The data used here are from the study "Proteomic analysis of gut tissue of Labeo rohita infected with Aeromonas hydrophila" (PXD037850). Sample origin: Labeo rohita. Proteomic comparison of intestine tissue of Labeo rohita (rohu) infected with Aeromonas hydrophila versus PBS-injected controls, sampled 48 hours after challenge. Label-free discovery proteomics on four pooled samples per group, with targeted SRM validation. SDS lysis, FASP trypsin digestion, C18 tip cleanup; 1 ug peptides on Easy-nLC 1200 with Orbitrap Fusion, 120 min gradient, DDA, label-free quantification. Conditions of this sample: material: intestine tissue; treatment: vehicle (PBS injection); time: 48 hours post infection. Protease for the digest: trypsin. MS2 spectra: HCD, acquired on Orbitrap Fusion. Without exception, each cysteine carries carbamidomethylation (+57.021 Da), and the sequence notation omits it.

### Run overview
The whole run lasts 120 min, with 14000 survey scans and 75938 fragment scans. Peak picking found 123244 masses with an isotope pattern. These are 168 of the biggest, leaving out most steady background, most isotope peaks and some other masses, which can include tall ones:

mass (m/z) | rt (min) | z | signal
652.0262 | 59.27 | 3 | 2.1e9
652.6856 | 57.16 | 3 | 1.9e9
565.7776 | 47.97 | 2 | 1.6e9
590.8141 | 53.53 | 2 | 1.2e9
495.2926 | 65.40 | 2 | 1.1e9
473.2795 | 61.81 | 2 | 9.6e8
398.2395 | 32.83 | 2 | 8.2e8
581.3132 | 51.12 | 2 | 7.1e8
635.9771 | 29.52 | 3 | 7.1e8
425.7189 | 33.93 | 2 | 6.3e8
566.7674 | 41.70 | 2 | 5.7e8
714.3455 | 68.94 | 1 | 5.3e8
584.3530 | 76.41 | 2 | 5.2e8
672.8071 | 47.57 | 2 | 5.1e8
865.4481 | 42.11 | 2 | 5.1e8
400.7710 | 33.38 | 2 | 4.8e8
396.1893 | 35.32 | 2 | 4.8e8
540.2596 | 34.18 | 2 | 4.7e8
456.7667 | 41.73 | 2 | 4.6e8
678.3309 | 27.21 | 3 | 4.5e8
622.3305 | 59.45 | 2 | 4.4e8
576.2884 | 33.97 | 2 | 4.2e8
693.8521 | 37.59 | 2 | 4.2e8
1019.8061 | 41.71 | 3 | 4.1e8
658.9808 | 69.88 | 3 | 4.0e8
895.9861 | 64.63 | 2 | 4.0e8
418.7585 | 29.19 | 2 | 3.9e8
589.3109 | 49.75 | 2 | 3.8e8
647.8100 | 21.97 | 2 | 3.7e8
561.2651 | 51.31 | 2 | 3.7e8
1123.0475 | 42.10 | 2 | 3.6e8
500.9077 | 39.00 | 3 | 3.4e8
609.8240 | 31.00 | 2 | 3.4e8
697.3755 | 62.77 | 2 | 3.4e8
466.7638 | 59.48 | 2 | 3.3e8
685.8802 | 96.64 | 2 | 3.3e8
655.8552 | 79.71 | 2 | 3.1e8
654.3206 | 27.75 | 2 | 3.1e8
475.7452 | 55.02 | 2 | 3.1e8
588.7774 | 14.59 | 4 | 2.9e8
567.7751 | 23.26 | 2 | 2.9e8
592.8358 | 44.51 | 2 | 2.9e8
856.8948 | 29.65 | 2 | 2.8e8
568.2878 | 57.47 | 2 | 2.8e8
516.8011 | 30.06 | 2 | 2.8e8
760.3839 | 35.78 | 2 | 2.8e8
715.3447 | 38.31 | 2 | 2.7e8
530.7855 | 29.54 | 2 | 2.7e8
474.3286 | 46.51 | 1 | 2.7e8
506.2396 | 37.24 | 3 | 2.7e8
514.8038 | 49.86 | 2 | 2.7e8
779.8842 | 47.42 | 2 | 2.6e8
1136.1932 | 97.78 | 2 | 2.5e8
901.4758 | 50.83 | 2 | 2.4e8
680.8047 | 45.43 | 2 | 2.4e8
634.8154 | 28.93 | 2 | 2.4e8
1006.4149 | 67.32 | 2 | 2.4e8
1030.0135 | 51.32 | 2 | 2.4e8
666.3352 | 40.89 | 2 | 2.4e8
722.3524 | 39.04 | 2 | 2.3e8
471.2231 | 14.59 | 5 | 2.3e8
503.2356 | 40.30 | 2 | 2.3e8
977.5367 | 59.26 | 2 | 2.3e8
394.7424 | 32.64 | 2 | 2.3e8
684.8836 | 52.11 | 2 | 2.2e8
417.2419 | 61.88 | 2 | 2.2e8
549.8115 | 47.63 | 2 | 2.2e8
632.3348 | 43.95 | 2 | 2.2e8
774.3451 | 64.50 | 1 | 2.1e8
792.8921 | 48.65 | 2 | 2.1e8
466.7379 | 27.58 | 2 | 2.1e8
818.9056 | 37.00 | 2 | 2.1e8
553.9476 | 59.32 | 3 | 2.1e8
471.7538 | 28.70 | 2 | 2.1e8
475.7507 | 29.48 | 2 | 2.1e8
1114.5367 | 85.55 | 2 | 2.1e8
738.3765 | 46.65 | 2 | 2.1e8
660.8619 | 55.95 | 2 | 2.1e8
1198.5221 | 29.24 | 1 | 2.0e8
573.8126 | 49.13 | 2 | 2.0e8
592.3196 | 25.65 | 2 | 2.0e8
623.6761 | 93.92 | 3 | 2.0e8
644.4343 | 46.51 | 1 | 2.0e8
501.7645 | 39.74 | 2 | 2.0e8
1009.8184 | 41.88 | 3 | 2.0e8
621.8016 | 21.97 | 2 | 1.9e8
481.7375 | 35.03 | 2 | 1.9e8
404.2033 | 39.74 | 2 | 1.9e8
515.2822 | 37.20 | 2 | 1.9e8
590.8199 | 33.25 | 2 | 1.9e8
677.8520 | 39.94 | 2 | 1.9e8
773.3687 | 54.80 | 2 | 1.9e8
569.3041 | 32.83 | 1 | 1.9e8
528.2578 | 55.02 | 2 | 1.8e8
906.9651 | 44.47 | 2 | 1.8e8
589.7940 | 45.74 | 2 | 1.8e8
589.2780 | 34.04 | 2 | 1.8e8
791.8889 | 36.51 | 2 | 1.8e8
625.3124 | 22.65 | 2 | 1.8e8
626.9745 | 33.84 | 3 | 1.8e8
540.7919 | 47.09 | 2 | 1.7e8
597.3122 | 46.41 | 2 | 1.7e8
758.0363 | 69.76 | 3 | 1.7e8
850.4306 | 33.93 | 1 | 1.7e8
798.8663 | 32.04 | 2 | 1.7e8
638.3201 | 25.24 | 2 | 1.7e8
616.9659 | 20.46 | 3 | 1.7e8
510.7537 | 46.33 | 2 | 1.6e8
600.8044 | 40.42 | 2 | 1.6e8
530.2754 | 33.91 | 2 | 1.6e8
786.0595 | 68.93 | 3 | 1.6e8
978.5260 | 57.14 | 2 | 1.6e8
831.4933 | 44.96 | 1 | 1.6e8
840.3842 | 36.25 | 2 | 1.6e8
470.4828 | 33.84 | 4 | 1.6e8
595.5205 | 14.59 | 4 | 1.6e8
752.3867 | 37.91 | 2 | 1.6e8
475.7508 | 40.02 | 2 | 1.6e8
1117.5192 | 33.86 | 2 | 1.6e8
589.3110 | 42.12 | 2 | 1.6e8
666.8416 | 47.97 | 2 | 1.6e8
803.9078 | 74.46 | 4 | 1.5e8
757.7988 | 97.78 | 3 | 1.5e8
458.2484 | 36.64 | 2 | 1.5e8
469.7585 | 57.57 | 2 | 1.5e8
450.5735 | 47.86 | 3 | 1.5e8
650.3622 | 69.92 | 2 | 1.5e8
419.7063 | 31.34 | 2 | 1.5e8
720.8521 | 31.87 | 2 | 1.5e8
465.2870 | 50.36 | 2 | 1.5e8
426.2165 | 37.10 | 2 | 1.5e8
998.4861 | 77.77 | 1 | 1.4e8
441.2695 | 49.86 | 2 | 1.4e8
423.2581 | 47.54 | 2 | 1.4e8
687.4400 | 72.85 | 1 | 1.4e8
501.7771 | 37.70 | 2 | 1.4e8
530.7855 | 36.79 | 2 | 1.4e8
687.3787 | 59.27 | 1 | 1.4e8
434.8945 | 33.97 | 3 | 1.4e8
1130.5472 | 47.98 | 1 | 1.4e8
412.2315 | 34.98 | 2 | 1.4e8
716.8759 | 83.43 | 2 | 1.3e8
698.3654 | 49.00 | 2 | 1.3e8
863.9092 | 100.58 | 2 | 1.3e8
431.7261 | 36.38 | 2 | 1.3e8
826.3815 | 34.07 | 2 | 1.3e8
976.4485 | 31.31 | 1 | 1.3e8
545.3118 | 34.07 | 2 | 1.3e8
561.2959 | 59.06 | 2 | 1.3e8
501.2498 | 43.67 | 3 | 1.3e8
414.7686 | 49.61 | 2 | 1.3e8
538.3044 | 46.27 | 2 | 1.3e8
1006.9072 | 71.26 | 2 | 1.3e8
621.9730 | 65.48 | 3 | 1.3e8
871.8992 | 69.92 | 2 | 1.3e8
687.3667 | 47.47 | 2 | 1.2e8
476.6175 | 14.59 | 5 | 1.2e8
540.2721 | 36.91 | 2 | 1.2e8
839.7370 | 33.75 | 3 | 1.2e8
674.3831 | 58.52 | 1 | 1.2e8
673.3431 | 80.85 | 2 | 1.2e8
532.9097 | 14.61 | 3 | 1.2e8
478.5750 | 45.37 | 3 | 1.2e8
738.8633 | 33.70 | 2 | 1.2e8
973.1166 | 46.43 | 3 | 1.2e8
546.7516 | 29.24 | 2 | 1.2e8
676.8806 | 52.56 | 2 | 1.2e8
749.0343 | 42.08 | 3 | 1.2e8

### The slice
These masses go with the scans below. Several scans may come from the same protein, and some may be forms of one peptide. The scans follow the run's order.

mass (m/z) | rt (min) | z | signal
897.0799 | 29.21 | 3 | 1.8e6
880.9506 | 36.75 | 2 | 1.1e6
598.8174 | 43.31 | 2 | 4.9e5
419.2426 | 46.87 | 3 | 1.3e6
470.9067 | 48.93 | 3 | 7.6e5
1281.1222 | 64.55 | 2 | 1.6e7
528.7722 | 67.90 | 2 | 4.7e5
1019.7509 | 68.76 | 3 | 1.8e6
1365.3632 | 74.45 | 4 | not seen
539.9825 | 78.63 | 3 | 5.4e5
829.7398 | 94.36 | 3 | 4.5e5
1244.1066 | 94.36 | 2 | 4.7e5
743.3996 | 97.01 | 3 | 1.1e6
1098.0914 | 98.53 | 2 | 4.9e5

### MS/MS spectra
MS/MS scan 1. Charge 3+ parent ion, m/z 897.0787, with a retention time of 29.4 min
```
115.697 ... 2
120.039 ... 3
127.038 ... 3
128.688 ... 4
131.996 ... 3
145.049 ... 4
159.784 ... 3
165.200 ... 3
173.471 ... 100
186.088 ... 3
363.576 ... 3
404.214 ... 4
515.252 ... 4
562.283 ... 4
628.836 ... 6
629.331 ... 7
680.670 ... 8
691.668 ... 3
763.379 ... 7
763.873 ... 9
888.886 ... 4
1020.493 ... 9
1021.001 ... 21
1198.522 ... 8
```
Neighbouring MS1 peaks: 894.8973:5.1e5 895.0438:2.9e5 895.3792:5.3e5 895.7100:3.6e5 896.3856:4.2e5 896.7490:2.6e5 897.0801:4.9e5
Matches: not identified

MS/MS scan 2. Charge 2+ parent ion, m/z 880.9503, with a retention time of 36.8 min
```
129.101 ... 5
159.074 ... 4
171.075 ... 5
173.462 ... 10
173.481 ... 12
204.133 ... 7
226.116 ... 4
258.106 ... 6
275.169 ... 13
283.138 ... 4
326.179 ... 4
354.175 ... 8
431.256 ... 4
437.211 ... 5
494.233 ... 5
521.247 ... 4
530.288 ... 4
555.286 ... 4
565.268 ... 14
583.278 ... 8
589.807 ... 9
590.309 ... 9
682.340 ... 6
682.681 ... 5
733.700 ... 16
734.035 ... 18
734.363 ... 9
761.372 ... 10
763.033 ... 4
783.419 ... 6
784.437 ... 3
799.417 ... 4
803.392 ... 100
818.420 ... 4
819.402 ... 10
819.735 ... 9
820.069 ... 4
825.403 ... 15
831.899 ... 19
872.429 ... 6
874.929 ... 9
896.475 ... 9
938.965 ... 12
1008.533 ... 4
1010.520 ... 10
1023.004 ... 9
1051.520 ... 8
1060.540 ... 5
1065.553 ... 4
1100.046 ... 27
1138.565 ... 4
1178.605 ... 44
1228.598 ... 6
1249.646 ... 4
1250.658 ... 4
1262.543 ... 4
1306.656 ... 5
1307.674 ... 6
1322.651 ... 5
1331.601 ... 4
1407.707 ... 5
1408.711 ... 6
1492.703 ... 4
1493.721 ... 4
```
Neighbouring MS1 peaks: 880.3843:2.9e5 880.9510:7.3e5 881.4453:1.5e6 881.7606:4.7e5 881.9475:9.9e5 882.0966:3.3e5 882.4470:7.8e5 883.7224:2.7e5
Matches: no reliable match

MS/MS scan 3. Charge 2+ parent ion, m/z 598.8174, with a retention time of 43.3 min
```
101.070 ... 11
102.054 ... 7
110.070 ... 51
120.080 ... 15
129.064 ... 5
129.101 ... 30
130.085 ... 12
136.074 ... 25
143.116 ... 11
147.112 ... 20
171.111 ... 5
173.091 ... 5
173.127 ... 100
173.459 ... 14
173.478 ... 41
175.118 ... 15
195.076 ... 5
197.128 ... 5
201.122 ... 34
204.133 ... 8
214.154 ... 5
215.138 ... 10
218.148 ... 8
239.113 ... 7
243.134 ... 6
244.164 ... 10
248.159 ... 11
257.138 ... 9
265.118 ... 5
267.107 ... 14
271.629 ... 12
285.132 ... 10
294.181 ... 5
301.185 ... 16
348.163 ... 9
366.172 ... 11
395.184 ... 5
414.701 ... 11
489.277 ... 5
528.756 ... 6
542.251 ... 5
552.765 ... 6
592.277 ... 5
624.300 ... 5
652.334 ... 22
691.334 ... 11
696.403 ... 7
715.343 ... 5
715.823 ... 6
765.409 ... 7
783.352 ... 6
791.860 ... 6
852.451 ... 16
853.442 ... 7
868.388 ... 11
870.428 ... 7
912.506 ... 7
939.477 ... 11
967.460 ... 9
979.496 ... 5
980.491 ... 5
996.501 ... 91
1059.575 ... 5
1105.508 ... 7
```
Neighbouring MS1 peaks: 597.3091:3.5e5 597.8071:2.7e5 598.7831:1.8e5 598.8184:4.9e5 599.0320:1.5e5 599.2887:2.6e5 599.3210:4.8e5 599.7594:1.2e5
Matches:
1. TVGSSIYINSR (95%)
Fragment annotation:
136.07: Y immonium
173.13: a2+
175.12: y1+
201.12: b2+
489.28: y4+
652.33: y5+
852.45: y7+
939.48: y8+
996.50: y9+

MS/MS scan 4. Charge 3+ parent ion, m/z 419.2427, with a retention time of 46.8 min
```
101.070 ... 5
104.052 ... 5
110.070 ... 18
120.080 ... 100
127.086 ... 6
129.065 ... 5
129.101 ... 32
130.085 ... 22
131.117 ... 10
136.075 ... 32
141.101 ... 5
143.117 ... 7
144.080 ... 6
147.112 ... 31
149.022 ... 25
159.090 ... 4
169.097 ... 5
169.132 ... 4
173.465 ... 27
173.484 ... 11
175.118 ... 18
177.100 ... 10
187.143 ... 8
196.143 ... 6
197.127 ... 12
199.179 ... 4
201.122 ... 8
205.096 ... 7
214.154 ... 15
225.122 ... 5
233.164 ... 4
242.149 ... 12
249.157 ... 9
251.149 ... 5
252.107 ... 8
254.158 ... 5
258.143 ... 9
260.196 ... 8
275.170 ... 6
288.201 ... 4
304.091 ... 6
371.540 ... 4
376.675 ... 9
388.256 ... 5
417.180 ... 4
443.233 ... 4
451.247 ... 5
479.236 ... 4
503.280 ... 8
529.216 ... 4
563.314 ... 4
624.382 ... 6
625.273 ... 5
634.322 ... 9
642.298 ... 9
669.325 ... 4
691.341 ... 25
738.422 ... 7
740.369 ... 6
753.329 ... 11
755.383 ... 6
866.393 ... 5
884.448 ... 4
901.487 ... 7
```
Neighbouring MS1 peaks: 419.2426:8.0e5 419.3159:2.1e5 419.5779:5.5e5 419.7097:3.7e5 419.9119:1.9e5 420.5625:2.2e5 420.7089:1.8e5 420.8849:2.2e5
Matches:
1. IQIYNHNLLK (99%)
Fragment annotation:
101.07: Q immonium
110.07: H immonium
129.10: y1-H2O+
130.09: y1-NH3+
136.08: Y immonium
147.11: y1+
187.14: y3++
214.15: a2+
225.12: b2-NH3+
242.15: b2+
260.20: y2+
451.25: y7++
479.24: NHNL internal
529.22: YNHN internal
624.38: y5+
738.42: y6+
884.45: y7-NH3+
901.49: y7+

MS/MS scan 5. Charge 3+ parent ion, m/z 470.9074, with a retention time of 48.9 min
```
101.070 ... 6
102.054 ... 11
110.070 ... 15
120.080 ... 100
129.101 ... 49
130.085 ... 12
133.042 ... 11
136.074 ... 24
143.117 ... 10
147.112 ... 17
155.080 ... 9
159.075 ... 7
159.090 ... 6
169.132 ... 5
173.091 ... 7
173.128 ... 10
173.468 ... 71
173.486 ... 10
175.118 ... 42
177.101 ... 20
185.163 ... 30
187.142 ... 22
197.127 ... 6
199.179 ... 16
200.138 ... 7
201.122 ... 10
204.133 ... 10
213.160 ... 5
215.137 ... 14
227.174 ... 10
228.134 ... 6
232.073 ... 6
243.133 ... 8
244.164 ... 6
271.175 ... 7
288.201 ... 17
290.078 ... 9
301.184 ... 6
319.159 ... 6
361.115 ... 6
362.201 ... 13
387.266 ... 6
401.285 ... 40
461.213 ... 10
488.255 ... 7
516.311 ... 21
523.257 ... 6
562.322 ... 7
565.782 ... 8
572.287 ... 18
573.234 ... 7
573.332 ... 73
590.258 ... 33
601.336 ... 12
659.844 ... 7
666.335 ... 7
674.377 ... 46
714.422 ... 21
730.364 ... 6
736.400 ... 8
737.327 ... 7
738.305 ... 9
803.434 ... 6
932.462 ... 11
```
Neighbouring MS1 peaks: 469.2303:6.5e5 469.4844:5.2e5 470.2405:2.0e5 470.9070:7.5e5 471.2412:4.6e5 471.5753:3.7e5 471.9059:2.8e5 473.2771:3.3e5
Matches:
1. KTACEFTGDILR (99%)
Fragment annotation:
102.05: E immonium
120.08: F immonium
133.04: C(cam) immonium
155.08: TA-H2O internal
159.08: TG internal
173.09: TA internal
175.12: y1+
199.18: IL-CO internal
227.17: IL internal
232.07: AC internal
271.18: y2-NH3+
288.20: y2+
290.08: CE internal
301.18: b3+
361.12: ACE internal
401.29: y3+
461.21: b4+
516.31: y4+
573.23: b5-NH3+
573.33: y5+
590.26: b5+
674.38: y6+
737.33: b6+
803.43: y7-H2O+

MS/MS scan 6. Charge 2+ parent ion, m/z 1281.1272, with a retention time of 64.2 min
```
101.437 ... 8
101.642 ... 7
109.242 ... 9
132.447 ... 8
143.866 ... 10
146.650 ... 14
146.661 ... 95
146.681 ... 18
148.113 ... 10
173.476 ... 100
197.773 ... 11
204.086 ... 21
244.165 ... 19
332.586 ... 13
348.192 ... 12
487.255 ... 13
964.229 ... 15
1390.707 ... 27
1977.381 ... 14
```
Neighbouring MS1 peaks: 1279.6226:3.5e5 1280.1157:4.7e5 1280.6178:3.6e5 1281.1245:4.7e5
Matches: no confident match

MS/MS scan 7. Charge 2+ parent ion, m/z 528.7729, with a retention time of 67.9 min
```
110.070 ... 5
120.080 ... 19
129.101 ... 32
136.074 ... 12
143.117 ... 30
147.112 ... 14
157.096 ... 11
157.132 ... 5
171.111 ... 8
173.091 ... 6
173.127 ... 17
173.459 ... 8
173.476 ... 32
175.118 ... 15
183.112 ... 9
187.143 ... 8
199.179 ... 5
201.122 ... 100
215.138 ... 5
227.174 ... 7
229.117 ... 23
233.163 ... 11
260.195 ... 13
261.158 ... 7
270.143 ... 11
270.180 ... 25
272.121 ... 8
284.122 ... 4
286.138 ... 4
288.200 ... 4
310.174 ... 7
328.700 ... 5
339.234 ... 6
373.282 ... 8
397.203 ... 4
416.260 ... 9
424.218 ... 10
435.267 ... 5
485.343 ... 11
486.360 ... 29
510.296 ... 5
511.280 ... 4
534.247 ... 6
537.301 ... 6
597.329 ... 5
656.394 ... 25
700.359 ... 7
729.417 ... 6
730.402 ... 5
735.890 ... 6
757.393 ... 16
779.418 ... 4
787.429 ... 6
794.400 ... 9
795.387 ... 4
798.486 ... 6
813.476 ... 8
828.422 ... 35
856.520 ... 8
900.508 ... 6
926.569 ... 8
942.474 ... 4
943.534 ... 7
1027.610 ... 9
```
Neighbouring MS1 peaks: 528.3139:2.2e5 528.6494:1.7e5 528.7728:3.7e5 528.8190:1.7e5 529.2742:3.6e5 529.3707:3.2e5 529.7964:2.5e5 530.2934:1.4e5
Matches:
1. DLAGYLNYK (99%)
Fragment annotation:
129.10: y1-H2O+
136.07: Y immonium
147.11: y1+
201.12: a2+
229.12: b2+
310.17: y2+
424.22: y3+
537.30: y4+
700.36: y5+
757.39: y6+
828.42: y7+
Further peaks fit a co-eluting peptide: GLVGDITLDNVPLKK, charge 3, m/z 527.98; its peaks: b2+ 171.11, b3+ 270.18, y4+ 485.34, y7+ 813.48, y9+ 1027.61

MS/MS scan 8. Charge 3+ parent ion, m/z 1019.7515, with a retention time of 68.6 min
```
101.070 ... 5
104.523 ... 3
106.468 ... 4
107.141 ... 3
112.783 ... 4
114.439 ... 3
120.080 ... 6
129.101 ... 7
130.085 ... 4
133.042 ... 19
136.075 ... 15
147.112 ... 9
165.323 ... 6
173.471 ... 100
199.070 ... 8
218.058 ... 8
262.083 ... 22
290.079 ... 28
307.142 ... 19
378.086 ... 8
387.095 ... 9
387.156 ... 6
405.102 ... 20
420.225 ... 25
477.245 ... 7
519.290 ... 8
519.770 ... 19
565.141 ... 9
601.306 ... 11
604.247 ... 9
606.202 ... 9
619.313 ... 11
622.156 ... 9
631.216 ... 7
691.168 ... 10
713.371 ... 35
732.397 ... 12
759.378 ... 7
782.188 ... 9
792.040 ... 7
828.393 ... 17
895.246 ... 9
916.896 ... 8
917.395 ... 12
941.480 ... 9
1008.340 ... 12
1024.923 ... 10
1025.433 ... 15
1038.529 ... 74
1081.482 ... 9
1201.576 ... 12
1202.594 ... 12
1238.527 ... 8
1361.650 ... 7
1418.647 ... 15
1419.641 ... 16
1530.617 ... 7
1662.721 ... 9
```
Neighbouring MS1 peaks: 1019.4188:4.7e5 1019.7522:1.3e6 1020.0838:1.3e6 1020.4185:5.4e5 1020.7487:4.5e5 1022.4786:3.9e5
Matches: unknown
A peptide near this m/z would explain some peaks: CEDCGCLLSEGDNQGCYPLDGHVLCK, charge 3, m/z 1019.42; its peaks: y1+ 147.11, b2+ 290.08, y2+ 307.14, y3+ 420.23, b4+ 565.14, b5+ 622.16, b6+ 782.19, y12+ 1418.65

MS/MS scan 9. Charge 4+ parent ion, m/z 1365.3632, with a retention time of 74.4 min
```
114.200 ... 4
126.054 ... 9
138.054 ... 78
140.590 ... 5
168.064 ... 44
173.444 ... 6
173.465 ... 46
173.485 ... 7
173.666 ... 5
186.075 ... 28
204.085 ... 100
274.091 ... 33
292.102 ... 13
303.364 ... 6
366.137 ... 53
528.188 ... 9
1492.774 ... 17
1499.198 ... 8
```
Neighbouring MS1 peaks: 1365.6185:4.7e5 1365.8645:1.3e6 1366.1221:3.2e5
Matches: none found

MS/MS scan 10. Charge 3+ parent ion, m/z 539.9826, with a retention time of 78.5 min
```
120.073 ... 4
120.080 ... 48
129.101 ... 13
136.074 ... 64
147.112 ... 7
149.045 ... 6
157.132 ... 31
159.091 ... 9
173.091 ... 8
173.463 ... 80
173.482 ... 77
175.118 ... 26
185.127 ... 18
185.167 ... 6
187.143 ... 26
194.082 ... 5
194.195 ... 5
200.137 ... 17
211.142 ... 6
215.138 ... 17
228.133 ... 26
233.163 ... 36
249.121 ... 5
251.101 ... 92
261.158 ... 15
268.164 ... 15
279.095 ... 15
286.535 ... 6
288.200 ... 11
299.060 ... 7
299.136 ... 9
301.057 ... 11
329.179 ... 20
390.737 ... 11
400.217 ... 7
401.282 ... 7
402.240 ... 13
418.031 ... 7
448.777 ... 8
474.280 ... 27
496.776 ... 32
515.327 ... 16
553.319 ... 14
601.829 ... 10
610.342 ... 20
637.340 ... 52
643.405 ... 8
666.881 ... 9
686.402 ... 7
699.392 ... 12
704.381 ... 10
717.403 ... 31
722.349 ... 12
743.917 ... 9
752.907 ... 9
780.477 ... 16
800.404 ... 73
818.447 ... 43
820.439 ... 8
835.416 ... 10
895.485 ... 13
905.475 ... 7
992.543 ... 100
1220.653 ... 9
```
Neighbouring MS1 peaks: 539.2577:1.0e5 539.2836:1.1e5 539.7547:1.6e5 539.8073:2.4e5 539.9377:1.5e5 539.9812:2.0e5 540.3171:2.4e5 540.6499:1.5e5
Matches:
1. IATLNLPDHLELLR (99%)
Fragment annotation:
157.13: a2+
175.12: y1+
185.13: b2+
268.16: b3-H2O+
288.20: y2+
329.18: TLN internal
390.74: y6++
400.22: ATLN internal
401.28: y3+
496.78: y8++
553.32: y9++
601.83: y10-NH3++
610.34: y10++
643.41: y5+
666.88: y11++
717.40: y12++
743.92: y13-H2O++
780.48: y6+
820.44: b8-H2O+
895.49: y7+
992.54: y8+

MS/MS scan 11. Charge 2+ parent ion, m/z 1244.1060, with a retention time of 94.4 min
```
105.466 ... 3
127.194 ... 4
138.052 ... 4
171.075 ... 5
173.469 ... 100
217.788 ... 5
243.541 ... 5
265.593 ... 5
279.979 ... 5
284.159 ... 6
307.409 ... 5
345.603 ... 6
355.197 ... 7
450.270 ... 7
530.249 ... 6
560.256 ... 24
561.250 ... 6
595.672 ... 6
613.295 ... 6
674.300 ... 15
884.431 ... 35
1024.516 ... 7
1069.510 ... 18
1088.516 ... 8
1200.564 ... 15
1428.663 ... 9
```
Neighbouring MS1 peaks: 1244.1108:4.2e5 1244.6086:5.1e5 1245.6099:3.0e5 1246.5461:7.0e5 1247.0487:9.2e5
Matches:
1. GPTVLAEDYLDIMGQPINPQCR (90%)
Fragment annotation:
355.20: b4+
450.27: b5-H2O+
560.26: y4+
674.30: y5+
884.43: y7+
1069.51: y9+
1200.56: y10+
1428.66: y12+

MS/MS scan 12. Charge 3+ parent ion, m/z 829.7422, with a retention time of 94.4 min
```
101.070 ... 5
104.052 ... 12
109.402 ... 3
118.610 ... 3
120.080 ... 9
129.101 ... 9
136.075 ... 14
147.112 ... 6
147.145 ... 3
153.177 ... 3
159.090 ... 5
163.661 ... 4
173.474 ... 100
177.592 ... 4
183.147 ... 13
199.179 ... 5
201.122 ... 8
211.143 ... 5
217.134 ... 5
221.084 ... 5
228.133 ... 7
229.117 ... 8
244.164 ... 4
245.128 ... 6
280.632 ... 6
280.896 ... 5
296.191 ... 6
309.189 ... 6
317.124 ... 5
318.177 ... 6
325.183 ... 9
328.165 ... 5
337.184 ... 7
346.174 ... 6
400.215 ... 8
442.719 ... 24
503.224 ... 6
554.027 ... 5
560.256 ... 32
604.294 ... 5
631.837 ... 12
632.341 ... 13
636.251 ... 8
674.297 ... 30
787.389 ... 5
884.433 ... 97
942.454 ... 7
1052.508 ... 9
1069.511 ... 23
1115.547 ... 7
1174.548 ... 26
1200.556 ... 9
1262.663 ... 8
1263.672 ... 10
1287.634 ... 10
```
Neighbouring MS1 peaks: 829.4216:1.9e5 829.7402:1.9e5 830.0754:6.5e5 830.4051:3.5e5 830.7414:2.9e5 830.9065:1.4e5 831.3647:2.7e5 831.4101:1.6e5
The same neutral mass as scan 11, at another charge and at about the same time. Shared peaks include that scan's y4+, y5+, y7+, y9+ and y10+.
Matches:
1. GPTVLAEDYLDIMGQPINPQCR (90%)
Fragment annotation:
101.07: Q immonium
104.05: M immonium
136.08: Y immonium
183.15: PI-CO internal
201.12: TV internal
211.14: PI internal
217.13: IM-CO internal
228.13: a3+
229.12: LD internal
245.13: IM internal
280.63: y4++
317.12: MGQ internal
325.18: PIN internal
337.18: b4-H2O+
442.72: y7++
560.26: y4+
674.30: y5+
787.39: y6+
884.43: y7+
1069.51: y9+
1174.55: b11+
1200.56: y10+
1287.63: b12+

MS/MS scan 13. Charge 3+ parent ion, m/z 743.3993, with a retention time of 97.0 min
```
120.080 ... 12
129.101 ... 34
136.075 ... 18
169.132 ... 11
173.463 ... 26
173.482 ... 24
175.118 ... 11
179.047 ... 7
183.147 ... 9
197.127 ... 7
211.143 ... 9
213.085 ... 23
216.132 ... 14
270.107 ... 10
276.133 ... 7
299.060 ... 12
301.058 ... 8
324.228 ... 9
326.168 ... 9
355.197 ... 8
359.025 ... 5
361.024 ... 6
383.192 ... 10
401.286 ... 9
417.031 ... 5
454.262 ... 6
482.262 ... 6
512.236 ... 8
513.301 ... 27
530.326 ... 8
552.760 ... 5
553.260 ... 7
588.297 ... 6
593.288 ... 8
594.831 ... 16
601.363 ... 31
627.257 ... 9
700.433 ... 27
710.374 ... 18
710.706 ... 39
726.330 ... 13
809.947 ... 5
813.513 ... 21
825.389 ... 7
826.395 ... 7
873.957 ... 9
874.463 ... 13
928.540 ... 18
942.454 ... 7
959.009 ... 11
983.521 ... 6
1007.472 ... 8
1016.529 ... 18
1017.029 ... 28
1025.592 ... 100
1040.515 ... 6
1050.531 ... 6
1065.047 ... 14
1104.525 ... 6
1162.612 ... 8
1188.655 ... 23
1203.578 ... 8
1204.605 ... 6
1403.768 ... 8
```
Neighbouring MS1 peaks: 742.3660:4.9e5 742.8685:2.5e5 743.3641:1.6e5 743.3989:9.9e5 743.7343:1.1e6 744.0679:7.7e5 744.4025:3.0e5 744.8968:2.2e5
Matches:
1. VPDGLEDVSKYPDLVAELLR (99%)
Fragment annotation:
136.08: Y immonium
169.13: a2+
175.12: y1+
197.13: b2+
213.09: PD internal
216.13: SK internal
270.11: PDG internal
326.17: PDL internal
383.19: PDGL internal
401.29: y3+
454.26: a5+
482.26: b5+
513.30: y9++
530.33: y4+
593.29: b6-H2O+
594.83: y10++
601.36: y5+
627.26: PDGLED internal
700.43: y6+
710.37: y19+++
710.71: y19+++ 13C
726.33: b7+
813.51: y7+
825.39: b8+
826.40: b8+ 13C
873.96: y15++
874.46: y15++ 13C
928.54: y8+
959.01: y17++
1016.53: y18++
1017.03: y18++ 13C
1025.59: y9+
1040.52: b10+
1065.05: y19++
1188.66: y10+
1203.58: b11+
1403.77: y12+

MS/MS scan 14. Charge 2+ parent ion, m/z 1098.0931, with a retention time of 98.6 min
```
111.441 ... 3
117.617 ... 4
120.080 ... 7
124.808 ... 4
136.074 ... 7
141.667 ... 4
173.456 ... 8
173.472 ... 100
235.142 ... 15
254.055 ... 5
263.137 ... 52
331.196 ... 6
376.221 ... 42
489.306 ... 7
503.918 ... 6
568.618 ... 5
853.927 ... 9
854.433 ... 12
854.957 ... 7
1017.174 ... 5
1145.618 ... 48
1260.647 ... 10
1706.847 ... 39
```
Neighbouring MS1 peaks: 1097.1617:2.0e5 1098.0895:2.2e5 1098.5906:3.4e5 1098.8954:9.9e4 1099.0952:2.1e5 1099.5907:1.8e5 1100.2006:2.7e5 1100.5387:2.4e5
Matches:
1. YVIIPTTFDPSLQGDFLLR (90%)
Fragment annotation:
120.08: F immonium
136.07: Y immonium
235.14: a2+
263.14: b2+
376.22: b3+
489.31: b4+
853.93: y15++
854.43: y15++ 13C
1145.62: y10+
1260.65: y11+
1706.85: y15+

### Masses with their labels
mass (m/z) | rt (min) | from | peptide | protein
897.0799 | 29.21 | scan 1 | unknown | -
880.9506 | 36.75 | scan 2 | unknown | -
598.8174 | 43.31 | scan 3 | TVGSSIYINSR | Unconventional myosin-VIIa (A0A498NUD1)
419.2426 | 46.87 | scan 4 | IQIYNHNLLK | Unconventional myosin-VIIa (A0A498NUD1)
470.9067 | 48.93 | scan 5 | KTACEFTGDILR | V-type proton ATPase subunit kidney isoform (A0A498P3F8)
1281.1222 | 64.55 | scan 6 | unknown | -
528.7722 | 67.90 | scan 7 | DLAGYLNYK | Microtubule-associated protein RP/EB family member 1 (A0A498LN85)
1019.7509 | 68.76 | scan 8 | unknown | -
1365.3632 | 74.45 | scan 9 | unknown | -
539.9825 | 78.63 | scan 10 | IATLNLPDHLELLR | Microtubule-associated protein RP/EB family member 1 (A0A498LN85)
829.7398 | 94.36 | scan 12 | GPTVLAEDYLDIMGQPINPQCR | V-type proton ATPase subunit kidney isoform (A0A498P3F8)
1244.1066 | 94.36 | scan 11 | GPTVLAEDYLDIMGQPINPQCR | V-type proton ATPase subunit kidney isoform (A0A498P3F8)
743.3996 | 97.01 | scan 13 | VPDGLEDVSKYPDLVAELLR | Dipeptidase (A0ABQ8MHN9)
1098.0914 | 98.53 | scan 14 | YVIIPTTFDPSLQGDFLLR | Unconventional myosin-VIIa (A0A498NUD1)

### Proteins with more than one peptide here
- Scans 3, 4 and 14: 3 peptides of Unconventional myosin-VIIa (ROHU_014286, A0A498NUD1). These scans cover residues 80-90, 103-121 and 216-225 of its 830 residues.
- Scans 5, 11 and 12: 2 peptides of V-type proton ATPase subunit kidney isoform (ROHU_001266, A0A498P3F8). These scans cover residues 44-55 and 77-98 of its 423 residues.
- Scans 7 and 10: 2 peptides of Microtubule-associated protein RP/EB family member 1 (ROHU_035388, A0A498LN85). These scans cover residues 972-980 and 1061-1074 of its 1515 residues.